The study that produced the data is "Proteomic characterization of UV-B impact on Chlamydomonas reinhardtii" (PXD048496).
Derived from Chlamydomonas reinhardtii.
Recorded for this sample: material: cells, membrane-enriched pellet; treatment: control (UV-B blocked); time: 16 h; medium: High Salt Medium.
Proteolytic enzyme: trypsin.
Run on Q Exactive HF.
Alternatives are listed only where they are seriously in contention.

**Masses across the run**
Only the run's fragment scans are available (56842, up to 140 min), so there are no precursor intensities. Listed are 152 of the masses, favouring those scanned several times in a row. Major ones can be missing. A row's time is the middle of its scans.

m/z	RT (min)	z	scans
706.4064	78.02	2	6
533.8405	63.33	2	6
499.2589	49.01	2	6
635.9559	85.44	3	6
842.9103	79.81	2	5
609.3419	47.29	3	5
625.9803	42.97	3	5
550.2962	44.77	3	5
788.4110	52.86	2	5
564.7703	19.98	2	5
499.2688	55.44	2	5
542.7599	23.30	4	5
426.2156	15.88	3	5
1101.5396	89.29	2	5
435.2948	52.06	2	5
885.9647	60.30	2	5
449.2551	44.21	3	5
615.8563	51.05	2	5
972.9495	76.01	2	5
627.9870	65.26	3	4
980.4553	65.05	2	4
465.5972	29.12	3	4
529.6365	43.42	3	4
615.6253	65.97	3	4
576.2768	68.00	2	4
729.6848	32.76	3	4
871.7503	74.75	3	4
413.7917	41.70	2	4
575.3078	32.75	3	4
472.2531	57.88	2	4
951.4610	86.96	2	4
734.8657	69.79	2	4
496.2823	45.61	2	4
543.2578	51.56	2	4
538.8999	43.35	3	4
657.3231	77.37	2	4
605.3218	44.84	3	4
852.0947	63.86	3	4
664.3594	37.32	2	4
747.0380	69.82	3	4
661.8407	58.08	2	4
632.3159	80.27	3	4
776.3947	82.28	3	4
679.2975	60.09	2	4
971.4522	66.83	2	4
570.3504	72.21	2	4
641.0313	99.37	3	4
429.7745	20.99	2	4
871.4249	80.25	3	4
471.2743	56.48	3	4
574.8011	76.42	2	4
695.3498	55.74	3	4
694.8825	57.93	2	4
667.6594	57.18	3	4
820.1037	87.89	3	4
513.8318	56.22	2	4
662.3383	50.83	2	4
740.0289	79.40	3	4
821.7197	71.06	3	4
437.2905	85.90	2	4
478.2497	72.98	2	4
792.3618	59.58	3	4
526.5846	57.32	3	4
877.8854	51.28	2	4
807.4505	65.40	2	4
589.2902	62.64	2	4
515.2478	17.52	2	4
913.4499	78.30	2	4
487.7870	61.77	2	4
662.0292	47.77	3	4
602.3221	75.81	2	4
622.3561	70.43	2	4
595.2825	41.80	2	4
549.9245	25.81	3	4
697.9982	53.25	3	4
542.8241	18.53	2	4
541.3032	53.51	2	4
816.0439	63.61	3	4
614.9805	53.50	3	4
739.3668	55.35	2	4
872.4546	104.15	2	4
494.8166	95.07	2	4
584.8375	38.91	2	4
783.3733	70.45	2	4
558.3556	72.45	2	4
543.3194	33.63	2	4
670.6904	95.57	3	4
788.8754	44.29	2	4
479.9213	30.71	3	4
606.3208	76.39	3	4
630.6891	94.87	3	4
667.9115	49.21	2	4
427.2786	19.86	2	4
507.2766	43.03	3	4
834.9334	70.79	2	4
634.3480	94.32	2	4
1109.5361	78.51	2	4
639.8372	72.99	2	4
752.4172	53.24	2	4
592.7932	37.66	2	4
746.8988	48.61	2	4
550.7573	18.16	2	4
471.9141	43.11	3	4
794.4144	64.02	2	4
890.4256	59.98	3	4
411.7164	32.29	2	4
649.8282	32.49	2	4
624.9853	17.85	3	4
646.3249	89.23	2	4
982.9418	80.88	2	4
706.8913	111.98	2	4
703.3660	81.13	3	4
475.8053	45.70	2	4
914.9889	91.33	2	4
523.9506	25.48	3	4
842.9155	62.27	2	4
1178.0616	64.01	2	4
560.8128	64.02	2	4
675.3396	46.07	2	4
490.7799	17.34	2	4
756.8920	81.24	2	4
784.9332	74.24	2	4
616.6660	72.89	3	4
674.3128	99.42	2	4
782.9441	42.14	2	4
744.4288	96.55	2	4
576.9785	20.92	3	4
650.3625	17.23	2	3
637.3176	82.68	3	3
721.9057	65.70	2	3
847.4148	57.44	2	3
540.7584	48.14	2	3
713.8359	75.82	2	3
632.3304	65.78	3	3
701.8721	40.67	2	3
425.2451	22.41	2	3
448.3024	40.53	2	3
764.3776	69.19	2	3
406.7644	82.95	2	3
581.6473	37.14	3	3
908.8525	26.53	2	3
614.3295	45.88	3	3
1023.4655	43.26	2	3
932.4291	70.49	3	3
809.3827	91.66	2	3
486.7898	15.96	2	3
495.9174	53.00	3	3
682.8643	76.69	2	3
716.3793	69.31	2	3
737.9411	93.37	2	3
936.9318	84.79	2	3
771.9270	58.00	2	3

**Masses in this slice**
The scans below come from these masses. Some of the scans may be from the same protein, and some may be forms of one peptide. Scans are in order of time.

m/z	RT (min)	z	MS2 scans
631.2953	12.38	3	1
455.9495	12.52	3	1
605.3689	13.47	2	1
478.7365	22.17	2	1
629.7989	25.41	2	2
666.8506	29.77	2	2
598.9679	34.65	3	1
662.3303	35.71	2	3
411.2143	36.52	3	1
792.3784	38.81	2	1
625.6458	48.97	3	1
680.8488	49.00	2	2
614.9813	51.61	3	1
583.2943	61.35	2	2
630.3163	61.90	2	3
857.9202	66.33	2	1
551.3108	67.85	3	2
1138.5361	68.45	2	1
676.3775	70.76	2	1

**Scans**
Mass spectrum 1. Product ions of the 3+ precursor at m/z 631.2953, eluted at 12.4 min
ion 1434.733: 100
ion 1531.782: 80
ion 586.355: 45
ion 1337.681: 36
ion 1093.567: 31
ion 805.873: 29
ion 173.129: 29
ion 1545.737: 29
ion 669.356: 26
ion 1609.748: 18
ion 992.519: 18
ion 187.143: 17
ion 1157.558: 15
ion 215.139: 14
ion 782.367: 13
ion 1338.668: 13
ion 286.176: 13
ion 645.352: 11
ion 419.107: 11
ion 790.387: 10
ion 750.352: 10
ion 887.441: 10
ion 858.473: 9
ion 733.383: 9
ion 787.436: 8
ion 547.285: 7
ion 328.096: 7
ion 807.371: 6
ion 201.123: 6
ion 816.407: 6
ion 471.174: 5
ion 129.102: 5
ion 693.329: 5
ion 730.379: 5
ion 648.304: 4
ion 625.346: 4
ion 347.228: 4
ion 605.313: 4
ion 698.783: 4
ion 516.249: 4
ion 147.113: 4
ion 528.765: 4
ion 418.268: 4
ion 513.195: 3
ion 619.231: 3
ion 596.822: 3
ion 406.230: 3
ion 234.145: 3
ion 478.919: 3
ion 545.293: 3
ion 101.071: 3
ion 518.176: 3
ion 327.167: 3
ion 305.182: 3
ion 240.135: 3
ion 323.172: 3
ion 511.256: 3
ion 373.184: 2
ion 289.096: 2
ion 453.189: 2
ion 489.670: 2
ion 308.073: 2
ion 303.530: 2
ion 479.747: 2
Annotated peaks: 147.11 y(1), 347.23 y(3), 418.27 y(4), 586.36 y(6), 733.38 y(7), 528.77 y(10) 2+, 1157.56 y(11), 782.37 y(14) 2+, 201.12 b(2), 129.10 y(1)-H2O, 992.52 y(10)-CH4SO, 1093.57 y(11)-CH4SO, 693.33 y(13)-H2O 2+, 750.35 y(14)-CH4SO 2+, 619.23 b(5)-NH3, 173.13 a(2), 101.07 Imm-Q
Candidates, best first:
1) TVQC(+57.02)M(+15.99)VTGEHM(+15.99)PAASIK: very strong, 99%

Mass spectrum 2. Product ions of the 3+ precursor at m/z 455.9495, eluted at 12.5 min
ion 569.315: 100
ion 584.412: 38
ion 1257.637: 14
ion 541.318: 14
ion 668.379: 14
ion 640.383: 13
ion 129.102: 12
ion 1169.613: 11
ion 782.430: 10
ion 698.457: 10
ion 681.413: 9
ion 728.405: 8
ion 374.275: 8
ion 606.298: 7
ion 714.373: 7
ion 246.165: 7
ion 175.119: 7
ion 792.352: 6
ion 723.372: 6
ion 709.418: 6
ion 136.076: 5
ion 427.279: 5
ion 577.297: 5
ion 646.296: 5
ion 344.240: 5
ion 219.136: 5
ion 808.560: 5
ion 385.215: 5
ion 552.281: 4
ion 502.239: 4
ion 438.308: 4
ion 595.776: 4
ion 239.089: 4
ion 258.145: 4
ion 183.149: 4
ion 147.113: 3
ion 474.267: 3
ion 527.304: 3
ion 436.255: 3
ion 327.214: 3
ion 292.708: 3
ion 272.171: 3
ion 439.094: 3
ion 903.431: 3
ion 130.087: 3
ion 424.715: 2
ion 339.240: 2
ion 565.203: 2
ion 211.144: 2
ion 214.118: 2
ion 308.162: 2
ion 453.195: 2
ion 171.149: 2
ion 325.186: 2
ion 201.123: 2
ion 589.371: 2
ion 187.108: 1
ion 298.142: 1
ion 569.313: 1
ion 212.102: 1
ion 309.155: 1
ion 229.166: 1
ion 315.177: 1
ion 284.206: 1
Annotated peaks: 147.11 y(1), 374.28 y(3), 584.41 y(5), 292.71 y(5) 2+, 698.46 y(6), 327.21 b(3), 569.32 b(5), 668.38 b(6), 782.43 b(7), 129.10 y(1)-H2O, 130.09 y(1)-NH3, 219.14 b(4)-H2O 2+, 541.32 a(5), 183.15 int(PI-CO), 211.14 int(PI), 212.10 int(NP), 214.12 int(NV), 325.19 int(NPI), 339.24 int(PIK), 438.31 int(PIKV)
Candidates, best first:
1) RIGQNVNPIKVK: very strong, 99%

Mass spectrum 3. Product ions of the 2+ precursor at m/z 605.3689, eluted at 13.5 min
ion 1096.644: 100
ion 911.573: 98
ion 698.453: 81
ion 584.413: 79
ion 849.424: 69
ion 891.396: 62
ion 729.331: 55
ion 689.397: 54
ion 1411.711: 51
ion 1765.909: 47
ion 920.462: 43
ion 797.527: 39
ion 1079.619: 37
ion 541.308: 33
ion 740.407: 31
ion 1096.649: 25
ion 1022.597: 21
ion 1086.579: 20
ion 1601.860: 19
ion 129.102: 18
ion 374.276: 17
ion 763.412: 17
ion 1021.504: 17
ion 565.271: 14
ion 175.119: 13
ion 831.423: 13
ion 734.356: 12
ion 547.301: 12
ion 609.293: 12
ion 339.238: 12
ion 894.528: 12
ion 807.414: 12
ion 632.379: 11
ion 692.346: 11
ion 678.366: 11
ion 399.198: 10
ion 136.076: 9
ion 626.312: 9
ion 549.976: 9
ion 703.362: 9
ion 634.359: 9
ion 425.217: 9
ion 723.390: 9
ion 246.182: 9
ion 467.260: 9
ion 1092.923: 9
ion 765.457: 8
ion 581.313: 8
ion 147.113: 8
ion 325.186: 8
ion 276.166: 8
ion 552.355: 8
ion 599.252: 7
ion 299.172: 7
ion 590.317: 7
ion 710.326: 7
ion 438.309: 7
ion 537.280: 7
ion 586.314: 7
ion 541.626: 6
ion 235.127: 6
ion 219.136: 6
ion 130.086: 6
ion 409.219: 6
Compared with scan 2, the neutral mass is about 156.10 Da lighter. Shared peaks include that scan's y(1), y(3), y(5) and y(6).
Annotated peaks: 147.11 y(1), 246.18 y(2), 374.28 y(3), 584.41 y(5), 698.45 y(6), 797.53 y(7), 911.57 y(8), 1096.65 y(10), 299.17 b(3), 723.39 b(7), 129.10 y(1)-H2O, 130.09 y(1)-NH3, 894.53 y(8)-NH3, 1022.60 y(9)-NH3, 1079.62 y(10)-NH3, 609.29 b(6)-NH3, 325.19 int(NPI), 339.24 int(PIK), 399.20 int(GQNV), 425.22 int(NVNP), 438.31 int(PIKV)
Candidates, best first:
1) IGQNVNPIKVK: very strong, 99%
Likely co-fragmented peptide: VSTAC(+57.02)GSSVLAR [z=2] - 175.12 y(1), 689.40 y(7), 849.42 y(8), 920.46 y(9), 1021.50 y(10)

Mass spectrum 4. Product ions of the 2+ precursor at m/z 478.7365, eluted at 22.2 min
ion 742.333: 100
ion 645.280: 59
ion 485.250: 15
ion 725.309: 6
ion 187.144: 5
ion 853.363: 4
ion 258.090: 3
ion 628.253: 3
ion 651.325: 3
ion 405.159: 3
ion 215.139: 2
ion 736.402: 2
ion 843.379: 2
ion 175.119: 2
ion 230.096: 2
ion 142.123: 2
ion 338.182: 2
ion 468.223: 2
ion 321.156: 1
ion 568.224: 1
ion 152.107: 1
Annotated peaks: 175.12 y(1), 338.18 y(2), 485.25 y(3), 645.28 y(4), 742.33 y(5), 843.38 y(6), 215.14 b(2), 321.16 y(2)-NH3, 468.22 y(3)-NH3, 628.25 y(4)-NH3, 725.31 y(5)-NH3, 187.14 a(2), 230.10 int(PC(+57.02)-CO), 258.09 int(PC(+57.02)), 405.16 int(PC(+57.02)F), 568.22 int(PC(+57.02)FY)
Candidates, best first:
1) LTPC(+57.02)FYR: very strong, 99%

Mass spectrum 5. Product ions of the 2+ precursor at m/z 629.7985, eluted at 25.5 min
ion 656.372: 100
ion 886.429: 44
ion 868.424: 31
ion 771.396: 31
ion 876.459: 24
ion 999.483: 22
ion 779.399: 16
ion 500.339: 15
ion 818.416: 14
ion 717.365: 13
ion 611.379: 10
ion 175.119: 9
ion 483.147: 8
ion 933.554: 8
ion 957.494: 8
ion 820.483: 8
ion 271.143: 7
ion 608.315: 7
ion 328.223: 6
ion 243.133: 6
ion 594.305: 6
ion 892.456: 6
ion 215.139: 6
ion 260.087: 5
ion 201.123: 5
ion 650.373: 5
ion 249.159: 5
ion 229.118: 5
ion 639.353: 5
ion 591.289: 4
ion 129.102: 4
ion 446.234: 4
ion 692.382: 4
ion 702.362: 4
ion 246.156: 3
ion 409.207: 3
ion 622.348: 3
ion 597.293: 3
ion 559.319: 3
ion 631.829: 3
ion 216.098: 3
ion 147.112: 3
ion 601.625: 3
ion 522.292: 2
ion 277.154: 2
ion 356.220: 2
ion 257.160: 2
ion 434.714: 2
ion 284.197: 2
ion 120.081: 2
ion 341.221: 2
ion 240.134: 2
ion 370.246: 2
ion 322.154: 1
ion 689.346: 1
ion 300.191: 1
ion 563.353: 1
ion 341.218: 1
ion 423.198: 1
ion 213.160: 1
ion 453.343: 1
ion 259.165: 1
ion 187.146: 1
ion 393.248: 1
Annotated peaks: 175.12 y(1), 246.16 y(2), 446.23 y(4), 559.32 y(5), 656.37 y(6), 771.40 y(7), 886.43 y(8), 260.09 b(3), 434.71 y(8)-H2O 2+, 201.12 int(DL-CO), 229.12 int(DL)
Candidates, best first:
1) GSDLDDPLAEAR: very strong, 99%

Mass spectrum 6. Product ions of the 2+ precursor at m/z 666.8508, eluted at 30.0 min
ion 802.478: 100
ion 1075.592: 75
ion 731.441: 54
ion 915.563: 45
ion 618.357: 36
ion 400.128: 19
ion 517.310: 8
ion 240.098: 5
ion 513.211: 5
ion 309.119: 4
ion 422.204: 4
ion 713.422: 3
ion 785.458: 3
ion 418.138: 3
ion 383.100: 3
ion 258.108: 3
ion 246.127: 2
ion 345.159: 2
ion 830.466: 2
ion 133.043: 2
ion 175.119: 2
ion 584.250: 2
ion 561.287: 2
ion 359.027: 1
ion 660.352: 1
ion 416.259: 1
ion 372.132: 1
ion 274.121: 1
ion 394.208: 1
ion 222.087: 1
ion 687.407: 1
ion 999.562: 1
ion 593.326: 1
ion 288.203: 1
Annotated peaks: 175.12 y(1), 288.20 y(2), 416.26 y(3), 517.31 y(4), 618.36 y(5), 731.44 y(6), 802.48 y(7), 915.56 y(8), 1075.59 y(9), 258.11 b(2), 418.14 b(3), 713.42 y(6)-H2O, 785.46 y(7)-NH3, 593.33 y(10)-H2O 2+, 240.10 b(2)-H2O, 400.13 b(3)-H2O, 513.21 b(4)-H2O, 584.25 b(5)-H2O, 246.13 int(C(+57.02)L-CO), 274.12 int(C(+57.02)L), 345.16 int(C(+57.02)LA), 133.04 Imm-C(cam)
Candidates, best first:
1) EQC(+57.02)LALTTQLR: very strong, 99%

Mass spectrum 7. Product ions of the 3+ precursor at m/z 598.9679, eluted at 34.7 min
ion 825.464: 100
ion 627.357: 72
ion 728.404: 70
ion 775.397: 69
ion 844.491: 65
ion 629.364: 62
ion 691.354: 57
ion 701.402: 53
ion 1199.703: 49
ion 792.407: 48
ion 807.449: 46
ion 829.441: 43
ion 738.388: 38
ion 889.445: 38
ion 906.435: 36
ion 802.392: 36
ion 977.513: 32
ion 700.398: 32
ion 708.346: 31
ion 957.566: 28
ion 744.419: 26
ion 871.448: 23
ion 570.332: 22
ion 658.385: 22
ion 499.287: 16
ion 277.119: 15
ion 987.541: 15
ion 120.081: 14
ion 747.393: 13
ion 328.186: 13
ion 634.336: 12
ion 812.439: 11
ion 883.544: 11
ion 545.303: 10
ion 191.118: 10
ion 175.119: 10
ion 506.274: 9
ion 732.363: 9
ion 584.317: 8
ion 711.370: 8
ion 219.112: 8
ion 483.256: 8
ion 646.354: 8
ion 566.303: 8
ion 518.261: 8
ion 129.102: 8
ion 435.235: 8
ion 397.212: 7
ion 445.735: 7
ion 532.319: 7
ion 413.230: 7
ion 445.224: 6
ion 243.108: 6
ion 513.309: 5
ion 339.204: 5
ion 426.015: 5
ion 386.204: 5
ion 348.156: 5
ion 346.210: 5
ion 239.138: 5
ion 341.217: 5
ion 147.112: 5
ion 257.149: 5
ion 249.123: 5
Annotated peaks: 175.12 y(1), 435.24 y(3), 506.27 y(4), 634.34 y(6), 691.35 y(7), 792.41 y(8), 889.45 y(9), 445.22 y(9) 2+, 386.20 b(3), 499.29 b(4), 646.35 b(5), 775.40 b(6), 906.44 b(7), 513.31 y(5)-CH4SO, 570.33 y(6)-CH4SO, 627.36 y(7)-CH4SO, 728.40 y(8)-CH4SO, 871.45 y(9)-H2O, 413.23 y(9)-CH4SO 2+, 518.26 int(EQIF), 120.08 Imm-F
Candidates, best first:
1) KEQIFEMPTGGAAIM(+15.99)R: very strong, 99%
Likely co-fragmented peptide: AFFEAPSVGAAK [z=2] - 147.11 y(1), 219.11 b(2), 346.21 y(4), 629.36 y(7), 700.40 y(8), 829.44 y(9)

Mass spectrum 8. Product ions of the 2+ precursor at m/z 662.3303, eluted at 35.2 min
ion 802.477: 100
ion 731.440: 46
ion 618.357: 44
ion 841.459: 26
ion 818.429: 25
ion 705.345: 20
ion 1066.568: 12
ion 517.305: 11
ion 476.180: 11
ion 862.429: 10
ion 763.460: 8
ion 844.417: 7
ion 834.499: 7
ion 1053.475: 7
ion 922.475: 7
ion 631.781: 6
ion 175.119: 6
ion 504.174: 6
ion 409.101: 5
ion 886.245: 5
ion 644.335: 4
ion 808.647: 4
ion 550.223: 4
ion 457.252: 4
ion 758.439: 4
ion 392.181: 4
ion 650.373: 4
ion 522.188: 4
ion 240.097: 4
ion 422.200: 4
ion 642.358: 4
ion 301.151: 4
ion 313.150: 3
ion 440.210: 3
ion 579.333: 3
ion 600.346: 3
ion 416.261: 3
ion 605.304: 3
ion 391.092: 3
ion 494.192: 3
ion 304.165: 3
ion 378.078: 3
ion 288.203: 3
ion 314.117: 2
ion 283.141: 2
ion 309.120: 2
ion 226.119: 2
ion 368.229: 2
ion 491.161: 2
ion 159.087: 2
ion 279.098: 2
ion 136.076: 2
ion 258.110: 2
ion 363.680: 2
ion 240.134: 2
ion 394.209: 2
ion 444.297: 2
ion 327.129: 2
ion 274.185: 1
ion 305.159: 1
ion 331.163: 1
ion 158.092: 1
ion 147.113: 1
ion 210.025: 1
Relative to scan 6, the neutral mass is about 9.04 Da lighter. Shared peaks include scan 6's b(2), y(1), y(2), y(3), y(4), y(5), y(6) and y(7). Moved by the same mass: scan 6's b(3) to 409.10.
Annotated peaks: 175.12 y(1), 288.20 y(2), 416.26 y(3), 517.31 y(4), 618.36 y(5), 731.44 y(6), 802.48 y(7), 258.11 b(2), 409.10 b(3), 522.19 b(4), 158.09 y(1)-NH3, 600.35 y(5)-H2O, 240.10 b(2)-H2O, 391.09 b(3)-H2O, 504.17 b(4)-H2O, 494.19 a(4), 313.15 int(TTQ-H2O), 331.16 int(TTQ)
Candidates, best first:
1) EQC(+47.98)LALTTQLR: strong, 90%

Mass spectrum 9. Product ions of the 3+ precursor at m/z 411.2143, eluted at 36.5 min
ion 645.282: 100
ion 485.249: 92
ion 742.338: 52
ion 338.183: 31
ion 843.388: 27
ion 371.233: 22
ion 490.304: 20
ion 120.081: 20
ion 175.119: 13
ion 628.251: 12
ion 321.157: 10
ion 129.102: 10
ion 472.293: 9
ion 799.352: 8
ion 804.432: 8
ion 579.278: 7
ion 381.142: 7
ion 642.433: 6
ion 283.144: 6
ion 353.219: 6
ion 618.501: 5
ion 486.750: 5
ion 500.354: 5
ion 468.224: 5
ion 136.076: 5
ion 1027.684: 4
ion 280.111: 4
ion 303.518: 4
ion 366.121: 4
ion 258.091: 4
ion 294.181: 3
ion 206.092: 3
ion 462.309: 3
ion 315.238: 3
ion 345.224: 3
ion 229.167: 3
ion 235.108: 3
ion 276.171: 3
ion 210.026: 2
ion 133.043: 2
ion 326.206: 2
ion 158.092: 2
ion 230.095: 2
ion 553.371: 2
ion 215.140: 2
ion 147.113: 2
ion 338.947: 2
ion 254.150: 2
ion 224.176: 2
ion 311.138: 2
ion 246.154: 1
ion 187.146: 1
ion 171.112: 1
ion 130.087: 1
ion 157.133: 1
Compared with scan 4, the neutral mass is about 275.16 Da heavier. The peaks in common include that scan's y(1), y(2), y(3), y(4), y(5) and y(6). Moved by the same mass: scan 4's b(2) to 490.30 (b(4) here).
Annotated peaks: 175.12 y(1), 338.18 y(2), 485.25 y(3), 645.28 y(4), 742.34 y(5), 843.39 y(6), 276.17 b(2), 490.30 b(4), 294.18 b(5) 2+, 158.09 y(1)-NH3, 321.16 y(2)-NH3, 468.22 y(3)-NH3, 628.25 y(4)-NH3, 472.29 b(4)-H2O, 462.31 a(4), 187.15 int(LT-CO), 215.14 int(LT), 230.10 int(PC(+57.02)-CO), 258.09 int(PC(+57.02)), 283.14 int(FY-CO), 311.14 int(FY), 120.08 Imm-F, 133.04 Imm-C(cam), 136.08 Imm-Y
Candidates, best first:
1) FKLTPC(+57.02)FYR: very strong, 99%

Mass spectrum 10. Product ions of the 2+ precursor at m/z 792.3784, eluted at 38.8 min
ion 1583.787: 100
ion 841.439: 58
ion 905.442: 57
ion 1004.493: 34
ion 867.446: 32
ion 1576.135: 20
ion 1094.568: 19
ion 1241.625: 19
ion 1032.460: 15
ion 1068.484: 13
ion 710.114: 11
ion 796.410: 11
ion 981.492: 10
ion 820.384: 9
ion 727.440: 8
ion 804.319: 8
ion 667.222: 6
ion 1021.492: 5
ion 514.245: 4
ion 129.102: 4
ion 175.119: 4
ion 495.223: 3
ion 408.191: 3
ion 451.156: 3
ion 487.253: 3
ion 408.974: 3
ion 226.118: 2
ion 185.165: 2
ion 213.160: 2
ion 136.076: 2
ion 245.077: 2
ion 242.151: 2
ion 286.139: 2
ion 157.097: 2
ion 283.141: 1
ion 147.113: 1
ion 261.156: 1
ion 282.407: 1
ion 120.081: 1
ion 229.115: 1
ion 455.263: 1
Annotated peaks: 147.11 y(1), 408.19 y(4), 495.22 y(5), 905.44 y(9), 157.10 b(2), 286.14 b(3), 514.25 b(5), 841.44 y(9)-CH4SO, 129.10 a(2), 136.08 Imm-Y
Candidates, best first:
1) GVEDLYPAELSGGM(+15.99)K at M+2: very strong, 99%

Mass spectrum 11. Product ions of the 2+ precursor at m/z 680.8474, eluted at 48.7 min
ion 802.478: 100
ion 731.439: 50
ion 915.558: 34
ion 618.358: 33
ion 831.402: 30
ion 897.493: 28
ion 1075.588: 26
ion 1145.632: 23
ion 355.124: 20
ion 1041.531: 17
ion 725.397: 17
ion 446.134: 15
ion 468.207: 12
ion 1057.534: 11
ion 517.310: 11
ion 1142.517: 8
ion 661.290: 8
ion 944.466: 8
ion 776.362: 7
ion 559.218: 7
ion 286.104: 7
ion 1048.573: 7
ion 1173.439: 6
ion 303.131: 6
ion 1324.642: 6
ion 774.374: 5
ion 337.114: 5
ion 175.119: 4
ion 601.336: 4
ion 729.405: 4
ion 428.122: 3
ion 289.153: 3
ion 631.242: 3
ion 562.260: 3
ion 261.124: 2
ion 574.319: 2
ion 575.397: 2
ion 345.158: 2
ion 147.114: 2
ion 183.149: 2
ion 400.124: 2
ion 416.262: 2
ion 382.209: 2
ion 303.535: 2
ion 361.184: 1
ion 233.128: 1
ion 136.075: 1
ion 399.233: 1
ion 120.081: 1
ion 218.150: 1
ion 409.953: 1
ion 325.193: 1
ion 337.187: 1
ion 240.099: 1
Against scan 6, this peptide measures about 27.99 Da heavier. Recurring here: scan 6's y(1), y(3), y(4), y(5), y(6), y(7), y(8) and y(9). Shifted by that mass: scan 6's b(2) to 286.10, b(3) to 446.13.
Annotated peaks: 175.12 y(1), 416.26 y(3), 517.31 y(4), 618.36 y(5), 731.44 y(6), 802.48 y(7), 915.56 y(8), 1075.59 y(9), 286.10 b(2), 446.13 b(3), 559.22 b(4), 399.23 y(3)-NH3, 601.34 y(5)-NH3, 428.12 b(3)-H2O, 345.16 int(C(+57.02)LA)
Candidates, best first:
1) (+27.99)-EQC(+57.02)LALTTQLR: strong, 90%

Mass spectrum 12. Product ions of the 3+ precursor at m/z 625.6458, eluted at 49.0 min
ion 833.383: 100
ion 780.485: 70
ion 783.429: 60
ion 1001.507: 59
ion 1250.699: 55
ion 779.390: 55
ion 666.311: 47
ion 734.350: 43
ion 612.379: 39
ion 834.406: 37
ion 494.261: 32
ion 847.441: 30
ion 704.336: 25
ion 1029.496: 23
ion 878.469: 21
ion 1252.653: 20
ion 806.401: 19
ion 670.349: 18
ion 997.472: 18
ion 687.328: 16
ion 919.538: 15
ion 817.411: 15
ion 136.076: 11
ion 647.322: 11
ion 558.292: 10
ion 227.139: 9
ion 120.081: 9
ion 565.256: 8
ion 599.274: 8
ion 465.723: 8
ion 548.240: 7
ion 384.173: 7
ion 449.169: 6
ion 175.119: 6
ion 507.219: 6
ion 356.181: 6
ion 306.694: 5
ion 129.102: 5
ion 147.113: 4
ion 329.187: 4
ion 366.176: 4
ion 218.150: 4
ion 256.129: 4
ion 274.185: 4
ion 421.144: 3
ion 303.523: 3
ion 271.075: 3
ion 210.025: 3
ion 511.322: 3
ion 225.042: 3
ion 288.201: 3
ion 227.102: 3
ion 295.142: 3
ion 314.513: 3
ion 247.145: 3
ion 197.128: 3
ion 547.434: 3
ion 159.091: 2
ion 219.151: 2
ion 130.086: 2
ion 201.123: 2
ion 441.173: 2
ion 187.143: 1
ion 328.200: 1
Annotated peaks: 147.11 y(1), 218.15 y(2), 565.26 y(4), 666.31 y(5), 779.39 y(6), 878.47 y(7), 328.20 b(3), 558.29 b(5), 687.33 b(6), 834.41 b(7), 997.47 b(8), 129.10 y(1)-H2O, 130.09 y(1)-NH3, 201.12 y(2)-NH3, 329.19 y(3)-H2O, 548.24 y(4)-NH3, 647.32 b(11)-NH3 2+, 806.40 a(7), 449.17 int(TW(+31.99)E), 120.08 Imm-F, 136.08 Imm-Y, 159.09 Imm-W
Candidates, best first:
1) KAQTEEFYVITW(+31.99)EAK: strong, 90%

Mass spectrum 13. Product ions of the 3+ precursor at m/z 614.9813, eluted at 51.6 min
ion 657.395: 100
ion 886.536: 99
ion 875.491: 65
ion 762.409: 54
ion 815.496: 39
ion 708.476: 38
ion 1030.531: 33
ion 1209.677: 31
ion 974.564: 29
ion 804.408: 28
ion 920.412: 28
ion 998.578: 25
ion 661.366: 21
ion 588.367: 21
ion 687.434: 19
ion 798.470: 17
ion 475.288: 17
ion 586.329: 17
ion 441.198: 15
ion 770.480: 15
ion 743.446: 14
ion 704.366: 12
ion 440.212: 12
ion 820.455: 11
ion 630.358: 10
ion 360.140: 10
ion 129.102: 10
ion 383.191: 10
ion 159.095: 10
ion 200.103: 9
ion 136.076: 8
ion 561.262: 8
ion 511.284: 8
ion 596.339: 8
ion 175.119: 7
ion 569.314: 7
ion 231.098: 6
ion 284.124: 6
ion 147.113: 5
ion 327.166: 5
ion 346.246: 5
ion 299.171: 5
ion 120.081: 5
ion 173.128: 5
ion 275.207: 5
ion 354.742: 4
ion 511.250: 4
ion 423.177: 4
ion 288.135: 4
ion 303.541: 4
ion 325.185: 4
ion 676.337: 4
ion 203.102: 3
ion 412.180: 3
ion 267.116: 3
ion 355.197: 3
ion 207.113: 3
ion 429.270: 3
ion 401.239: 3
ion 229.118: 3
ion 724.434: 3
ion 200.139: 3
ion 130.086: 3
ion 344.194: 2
Annotated peaks: 147.11 y(1), 275.21 y(2), 346.25 y(3), 475.29 y(4), 661.37 y(5), 762.41 y(6), 875.49 y(7), 974.56 y(8), 569.31 y(9) 2+, 200.10 b(2), 129.10 y(1)-H2O, 130.09 y(1)-NH3, 284.12 b(3)-NH3, 412.18 b(4)-H2O, 360.14 int(TEE), 120.08 Imm-F, 136.08 Imm-Y
Candidates, best first:
1) AQTEEFYVITWEAKK: very strong, 99%
Likely co-fragmented peptide: ASSVAQVLNTLK [z=2] - 588.37 y(5), 687.43 y(6), 815.50 y(7), 886.54 y(8)

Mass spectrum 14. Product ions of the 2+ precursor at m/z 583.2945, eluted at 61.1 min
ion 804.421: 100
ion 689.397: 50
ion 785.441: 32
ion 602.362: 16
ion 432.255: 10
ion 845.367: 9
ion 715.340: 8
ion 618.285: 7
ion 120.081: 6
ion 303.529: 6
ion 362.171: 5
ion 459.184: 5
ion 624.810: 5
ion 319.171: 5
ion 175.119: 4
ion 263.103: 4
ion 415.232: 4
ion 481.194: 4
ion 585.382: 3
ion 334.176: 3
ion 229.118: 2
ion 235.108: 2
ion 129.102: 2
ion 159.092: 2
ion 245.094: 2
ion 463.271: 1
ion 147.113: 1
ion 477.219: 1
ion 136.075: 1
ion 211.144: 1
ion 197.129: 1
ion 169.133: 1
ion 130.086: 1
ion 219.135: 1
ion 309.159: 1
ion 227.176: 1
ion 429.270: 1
Annotated peaks: no ion series assigned
Candidates, best first: no peptide assigned

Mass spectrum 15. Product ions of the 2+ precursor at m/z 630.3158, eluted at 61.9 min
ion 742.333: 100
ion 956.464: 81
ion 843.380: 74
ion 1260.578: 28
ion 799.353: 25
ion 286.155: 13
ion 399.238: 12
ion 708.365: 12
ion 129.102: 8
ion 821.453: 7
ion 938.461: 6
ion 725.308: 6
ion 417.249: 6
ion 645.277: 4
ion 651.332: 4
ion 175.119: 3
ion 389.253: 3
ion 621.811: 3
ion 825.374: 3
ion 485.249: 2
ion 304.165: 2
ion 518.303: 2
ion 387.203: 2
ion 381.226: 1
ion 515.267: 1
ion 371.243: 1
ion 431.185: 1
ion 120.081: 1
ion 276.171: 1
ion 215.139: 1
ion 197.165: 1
Compared with scan 9, this peptide measures about 28.00 Da heavier. Recurring here: scan 9's y(1), y(3), y(4), y(5) and y(6). Shifted by that mass: that scan's b(2) to 304.17.
Annotated peaks: 175.12 y(1), 485.25 y(3), 645.28 y(4), 742.33 y(5), 843.38 y(6), 956.46 y(7), 304.17 b(2), 417.25 b(3), 725.31 y(5)-NH3, 825.37 y(6)-H2O, 938.46 y(7)-H2O, 286.16 b(2)-H2O, 399.24 b(3)-H2O, 276.17 a(2), 389.25 a(3), 215.14 int(LT), 120.08 Imm-F
Candidates, best first:
1) (+27.99)-FKLTPC(+57.02)FYR: strong, 85%
2) something unlisted: very weak, 15%

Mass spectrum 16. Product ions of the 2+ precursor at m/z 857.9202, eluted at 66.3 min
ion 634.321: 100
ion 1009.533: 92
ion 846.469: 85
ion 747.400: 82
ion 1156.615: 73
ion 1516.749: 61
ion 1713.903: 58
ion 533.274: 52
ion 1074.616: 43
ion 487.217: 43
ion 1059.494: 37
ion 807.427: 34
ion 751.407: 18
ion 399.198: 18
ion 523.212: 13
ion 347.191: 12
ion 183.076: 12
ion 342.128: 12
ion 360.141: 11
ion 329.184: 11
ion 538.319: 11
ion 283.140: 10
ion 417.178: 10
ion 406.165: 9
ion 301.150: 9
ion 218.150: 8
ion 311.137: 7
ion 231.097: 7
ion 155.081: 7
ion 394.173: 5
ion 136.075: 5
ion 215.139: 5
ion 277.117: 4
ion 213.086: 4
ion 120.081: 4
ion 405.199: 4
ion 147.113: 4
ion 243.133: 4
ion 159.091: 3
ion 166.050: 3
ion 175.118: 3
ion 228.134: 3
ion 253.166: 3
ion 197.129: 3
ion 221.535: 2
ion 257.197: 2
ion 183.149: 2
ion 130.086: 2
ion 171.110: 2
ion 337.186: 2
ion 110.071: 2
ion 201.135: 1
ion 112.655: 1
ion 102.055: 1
Relative to scan 13, the neutral mass is about 128.10 Da lighter. Shared peaks include scan 13's y(1). Shifted by that mass: scan 13's y(3) to 218.15 (y(2) here), y(4) to 347.19 (y(3) here), y(5) to 533.27 (y(4) here), y(6) to 634.32 (y(5) here), y(7) to 747.40 (y(6) here).
Annotated peaks: 147.11 y(1), 218.15 y(2), 347.19 y(3), 533.27 y(4), 634.32 y(5), 747.40 y(6), 846.47 y(7), 1009.53 y(8), 1156.62 y(9), 301.15 b(3), 130.09 y(1)-NH3, 329.18 y(3)-H2O, 183.08 b(2)-NH3, 283.14 b(3)-H2O, 197.13 int(IT-H2O), 213.09 int(TE-H2O), 215.14 int(IT), 231.10 int(TE), 277.12 int(EF), 311.14 int(FY), 342.13 int(TEE-H2O), 360.14 int(TEE), 417.18 int(TWE), 102.06 Imm-E, 120.08 Imm-F, 136.08 Imm-Y, 159.09 Imm-W
Candidates, best first:
1) AQTEEFYVITWEAK: very strong, 99%

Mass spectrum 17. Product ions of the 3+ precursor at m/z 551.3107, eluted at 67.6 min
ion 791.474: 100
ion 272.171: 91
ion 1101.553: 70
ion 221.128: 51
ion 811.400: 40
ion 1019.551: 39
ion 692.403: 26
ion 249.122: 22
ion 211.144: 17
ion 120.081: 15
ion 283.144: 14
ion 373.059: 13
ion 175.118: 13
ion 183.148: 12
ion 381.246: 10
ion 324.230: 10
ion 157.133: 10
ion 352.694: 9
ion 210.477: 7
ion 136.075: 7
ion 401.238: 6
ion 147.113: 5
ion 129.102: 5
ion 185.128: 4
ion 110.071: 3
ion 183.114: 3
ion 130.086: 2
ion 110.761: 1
Annotated peaks: 175.12 y(1), 272.17 y(2), 811.40 y(7), 249.12 b(2), 221.13 a(2), 324.23 int(LPL), 110.07 Imm-H, 120.08 Imm-F
Candidates, best first:
1) TFLPLLGVTSVHDPR: strong, 90%

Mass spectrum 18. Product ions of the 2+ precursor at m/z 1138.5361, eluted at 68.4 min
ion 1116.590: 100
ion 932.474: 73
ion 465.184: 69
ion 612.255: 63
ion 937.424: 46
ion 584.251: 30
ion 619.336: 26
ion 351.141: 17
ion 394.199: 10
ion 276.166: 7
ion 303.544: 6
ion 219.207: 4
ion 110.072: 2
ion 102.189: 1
Annotated peaks: 276.17 y(2), 619.34 y(5), 932.47 y(8), 1116.59 y(10)
Candidates, best first:
1) SSSLNC(+57.02)YAFEALPTDTLETR at M+1: weak, 60%
2) something unlisted: weak, 40%

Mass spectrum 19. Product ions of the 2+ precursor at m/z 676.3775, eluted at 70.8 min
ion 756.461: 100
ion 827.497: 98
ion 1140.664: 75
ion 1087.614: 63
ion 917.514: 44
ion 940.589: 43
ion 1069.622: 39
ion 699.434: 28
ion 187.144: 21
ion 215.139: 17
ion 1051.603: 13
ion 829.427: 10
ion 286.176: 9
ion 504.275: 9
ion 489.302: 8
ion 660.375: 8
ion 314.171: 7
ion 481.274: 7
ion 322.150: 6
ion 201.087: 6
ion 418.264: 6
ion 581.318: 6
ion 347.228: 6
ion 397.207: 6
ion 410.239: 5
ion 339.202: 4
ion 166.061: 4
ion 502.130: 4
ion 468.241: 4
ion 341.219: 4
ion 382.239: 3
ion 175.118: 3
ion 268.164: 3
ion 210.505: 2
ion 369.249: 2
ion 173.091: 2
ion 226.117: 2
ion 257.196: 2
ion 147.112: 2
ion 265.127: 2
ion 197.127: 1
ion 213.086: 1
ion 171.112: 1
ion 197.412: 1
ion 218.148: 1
Annotated peaks: 175.12 y(1), 660.38 y(6), 917.51 y(9), 1087.61 y(11), 166.06 b(1), 265.13 b(2), 322.15 b(3), 1069.62 y(11)-H2O, 268.16 int(GLP), 339.20 int(PLGA)
Candidates, best first:
1) (+27.99)-HVGISGLPLGAFR: strong, 85%
2) something unlisted: very weak, 15%

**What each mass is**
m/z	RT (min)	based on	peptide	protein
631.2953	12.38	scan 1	TVQC(+57.02)M(+15.99)VTGEHM(+15.99)PAASIK	HNH nuclease domain-containing protein (A8J1M7)
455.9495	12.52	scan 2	RIGQNVNPIKVK	psaD
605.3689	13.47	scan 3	IGQNVNPIKVK	psaD
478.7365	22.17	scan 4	LTPC(+57.02)FYR	psaD
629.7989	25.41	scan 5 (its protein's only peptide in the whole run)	GSDLDDPLAEAR	Uncharacterized protein (A0A2K3CUN4) (rests on one peptide)
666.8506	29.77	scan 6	EQC(+57.02)LALTTQLR	psaD
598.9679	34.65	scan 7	KEQIFEMPTGGAAIM(+15.99)R	psaD
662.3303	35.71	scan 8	EQC(+47.98)LALTTQLR	psaD
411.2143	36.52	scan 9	FKLTPC(+57.02)FYR	psaD
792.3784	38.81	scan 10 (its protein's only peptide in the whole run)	GVEDLYPAELSGGM(+15.99)K at M+2	Uncharacterized protein (A0A2K3CTC6) (rests on one peptide)
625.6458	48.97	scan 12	KAQTEEFYVITW(+31.99)EAK	psaD
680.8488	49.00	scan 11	(+27.99)-EQC(+57.02)LALTTQLR	psaD
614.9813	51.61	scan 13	AQTEEFYVITWEAKK	psaD
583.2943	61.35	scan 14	not assigned	-
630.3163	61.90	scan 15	(+27.99)-FKLTPC(+57.02)FYR	psaD
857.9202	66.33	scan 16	AQTEEFYVITWEAK	psaD
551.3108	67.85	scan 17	TFLPLLGVTSVHDPR	HNH nuclease domain-containing protein (A8J1M7)
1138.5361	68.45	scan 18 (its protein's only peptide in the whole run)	SSSLNC(+57.02)YAFEALPTDTLETR at M+1 (uncertain)	Uncharacterized protein (A0A2K3D196), if the peptide is right (rests on one peptide)
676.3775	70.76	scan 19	(+27.99)-HVGISGLPLGAFR	NADP-dependent oxidoreductase domain-containing protein (A0A2K3CYM5)

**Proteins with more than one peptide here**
- Scans 1 and 17: 2 peptides of HNH nuclease domain-containing protein (CHLRE_09g403900v5, A8J1M7). These scans cover residues 160-176 and 188-202 of its 348 residues.
- Scans 2, 3, 4, 6, 7, 8, 9, 11, 12, 13, 15 and 16: 9 peptides of Photosystem I reaction center subunit II, chloroplastic (psaD, Q39615). These scans cover residues 77-107, 119-129, 132-140 and 174-185 of its 196 residues.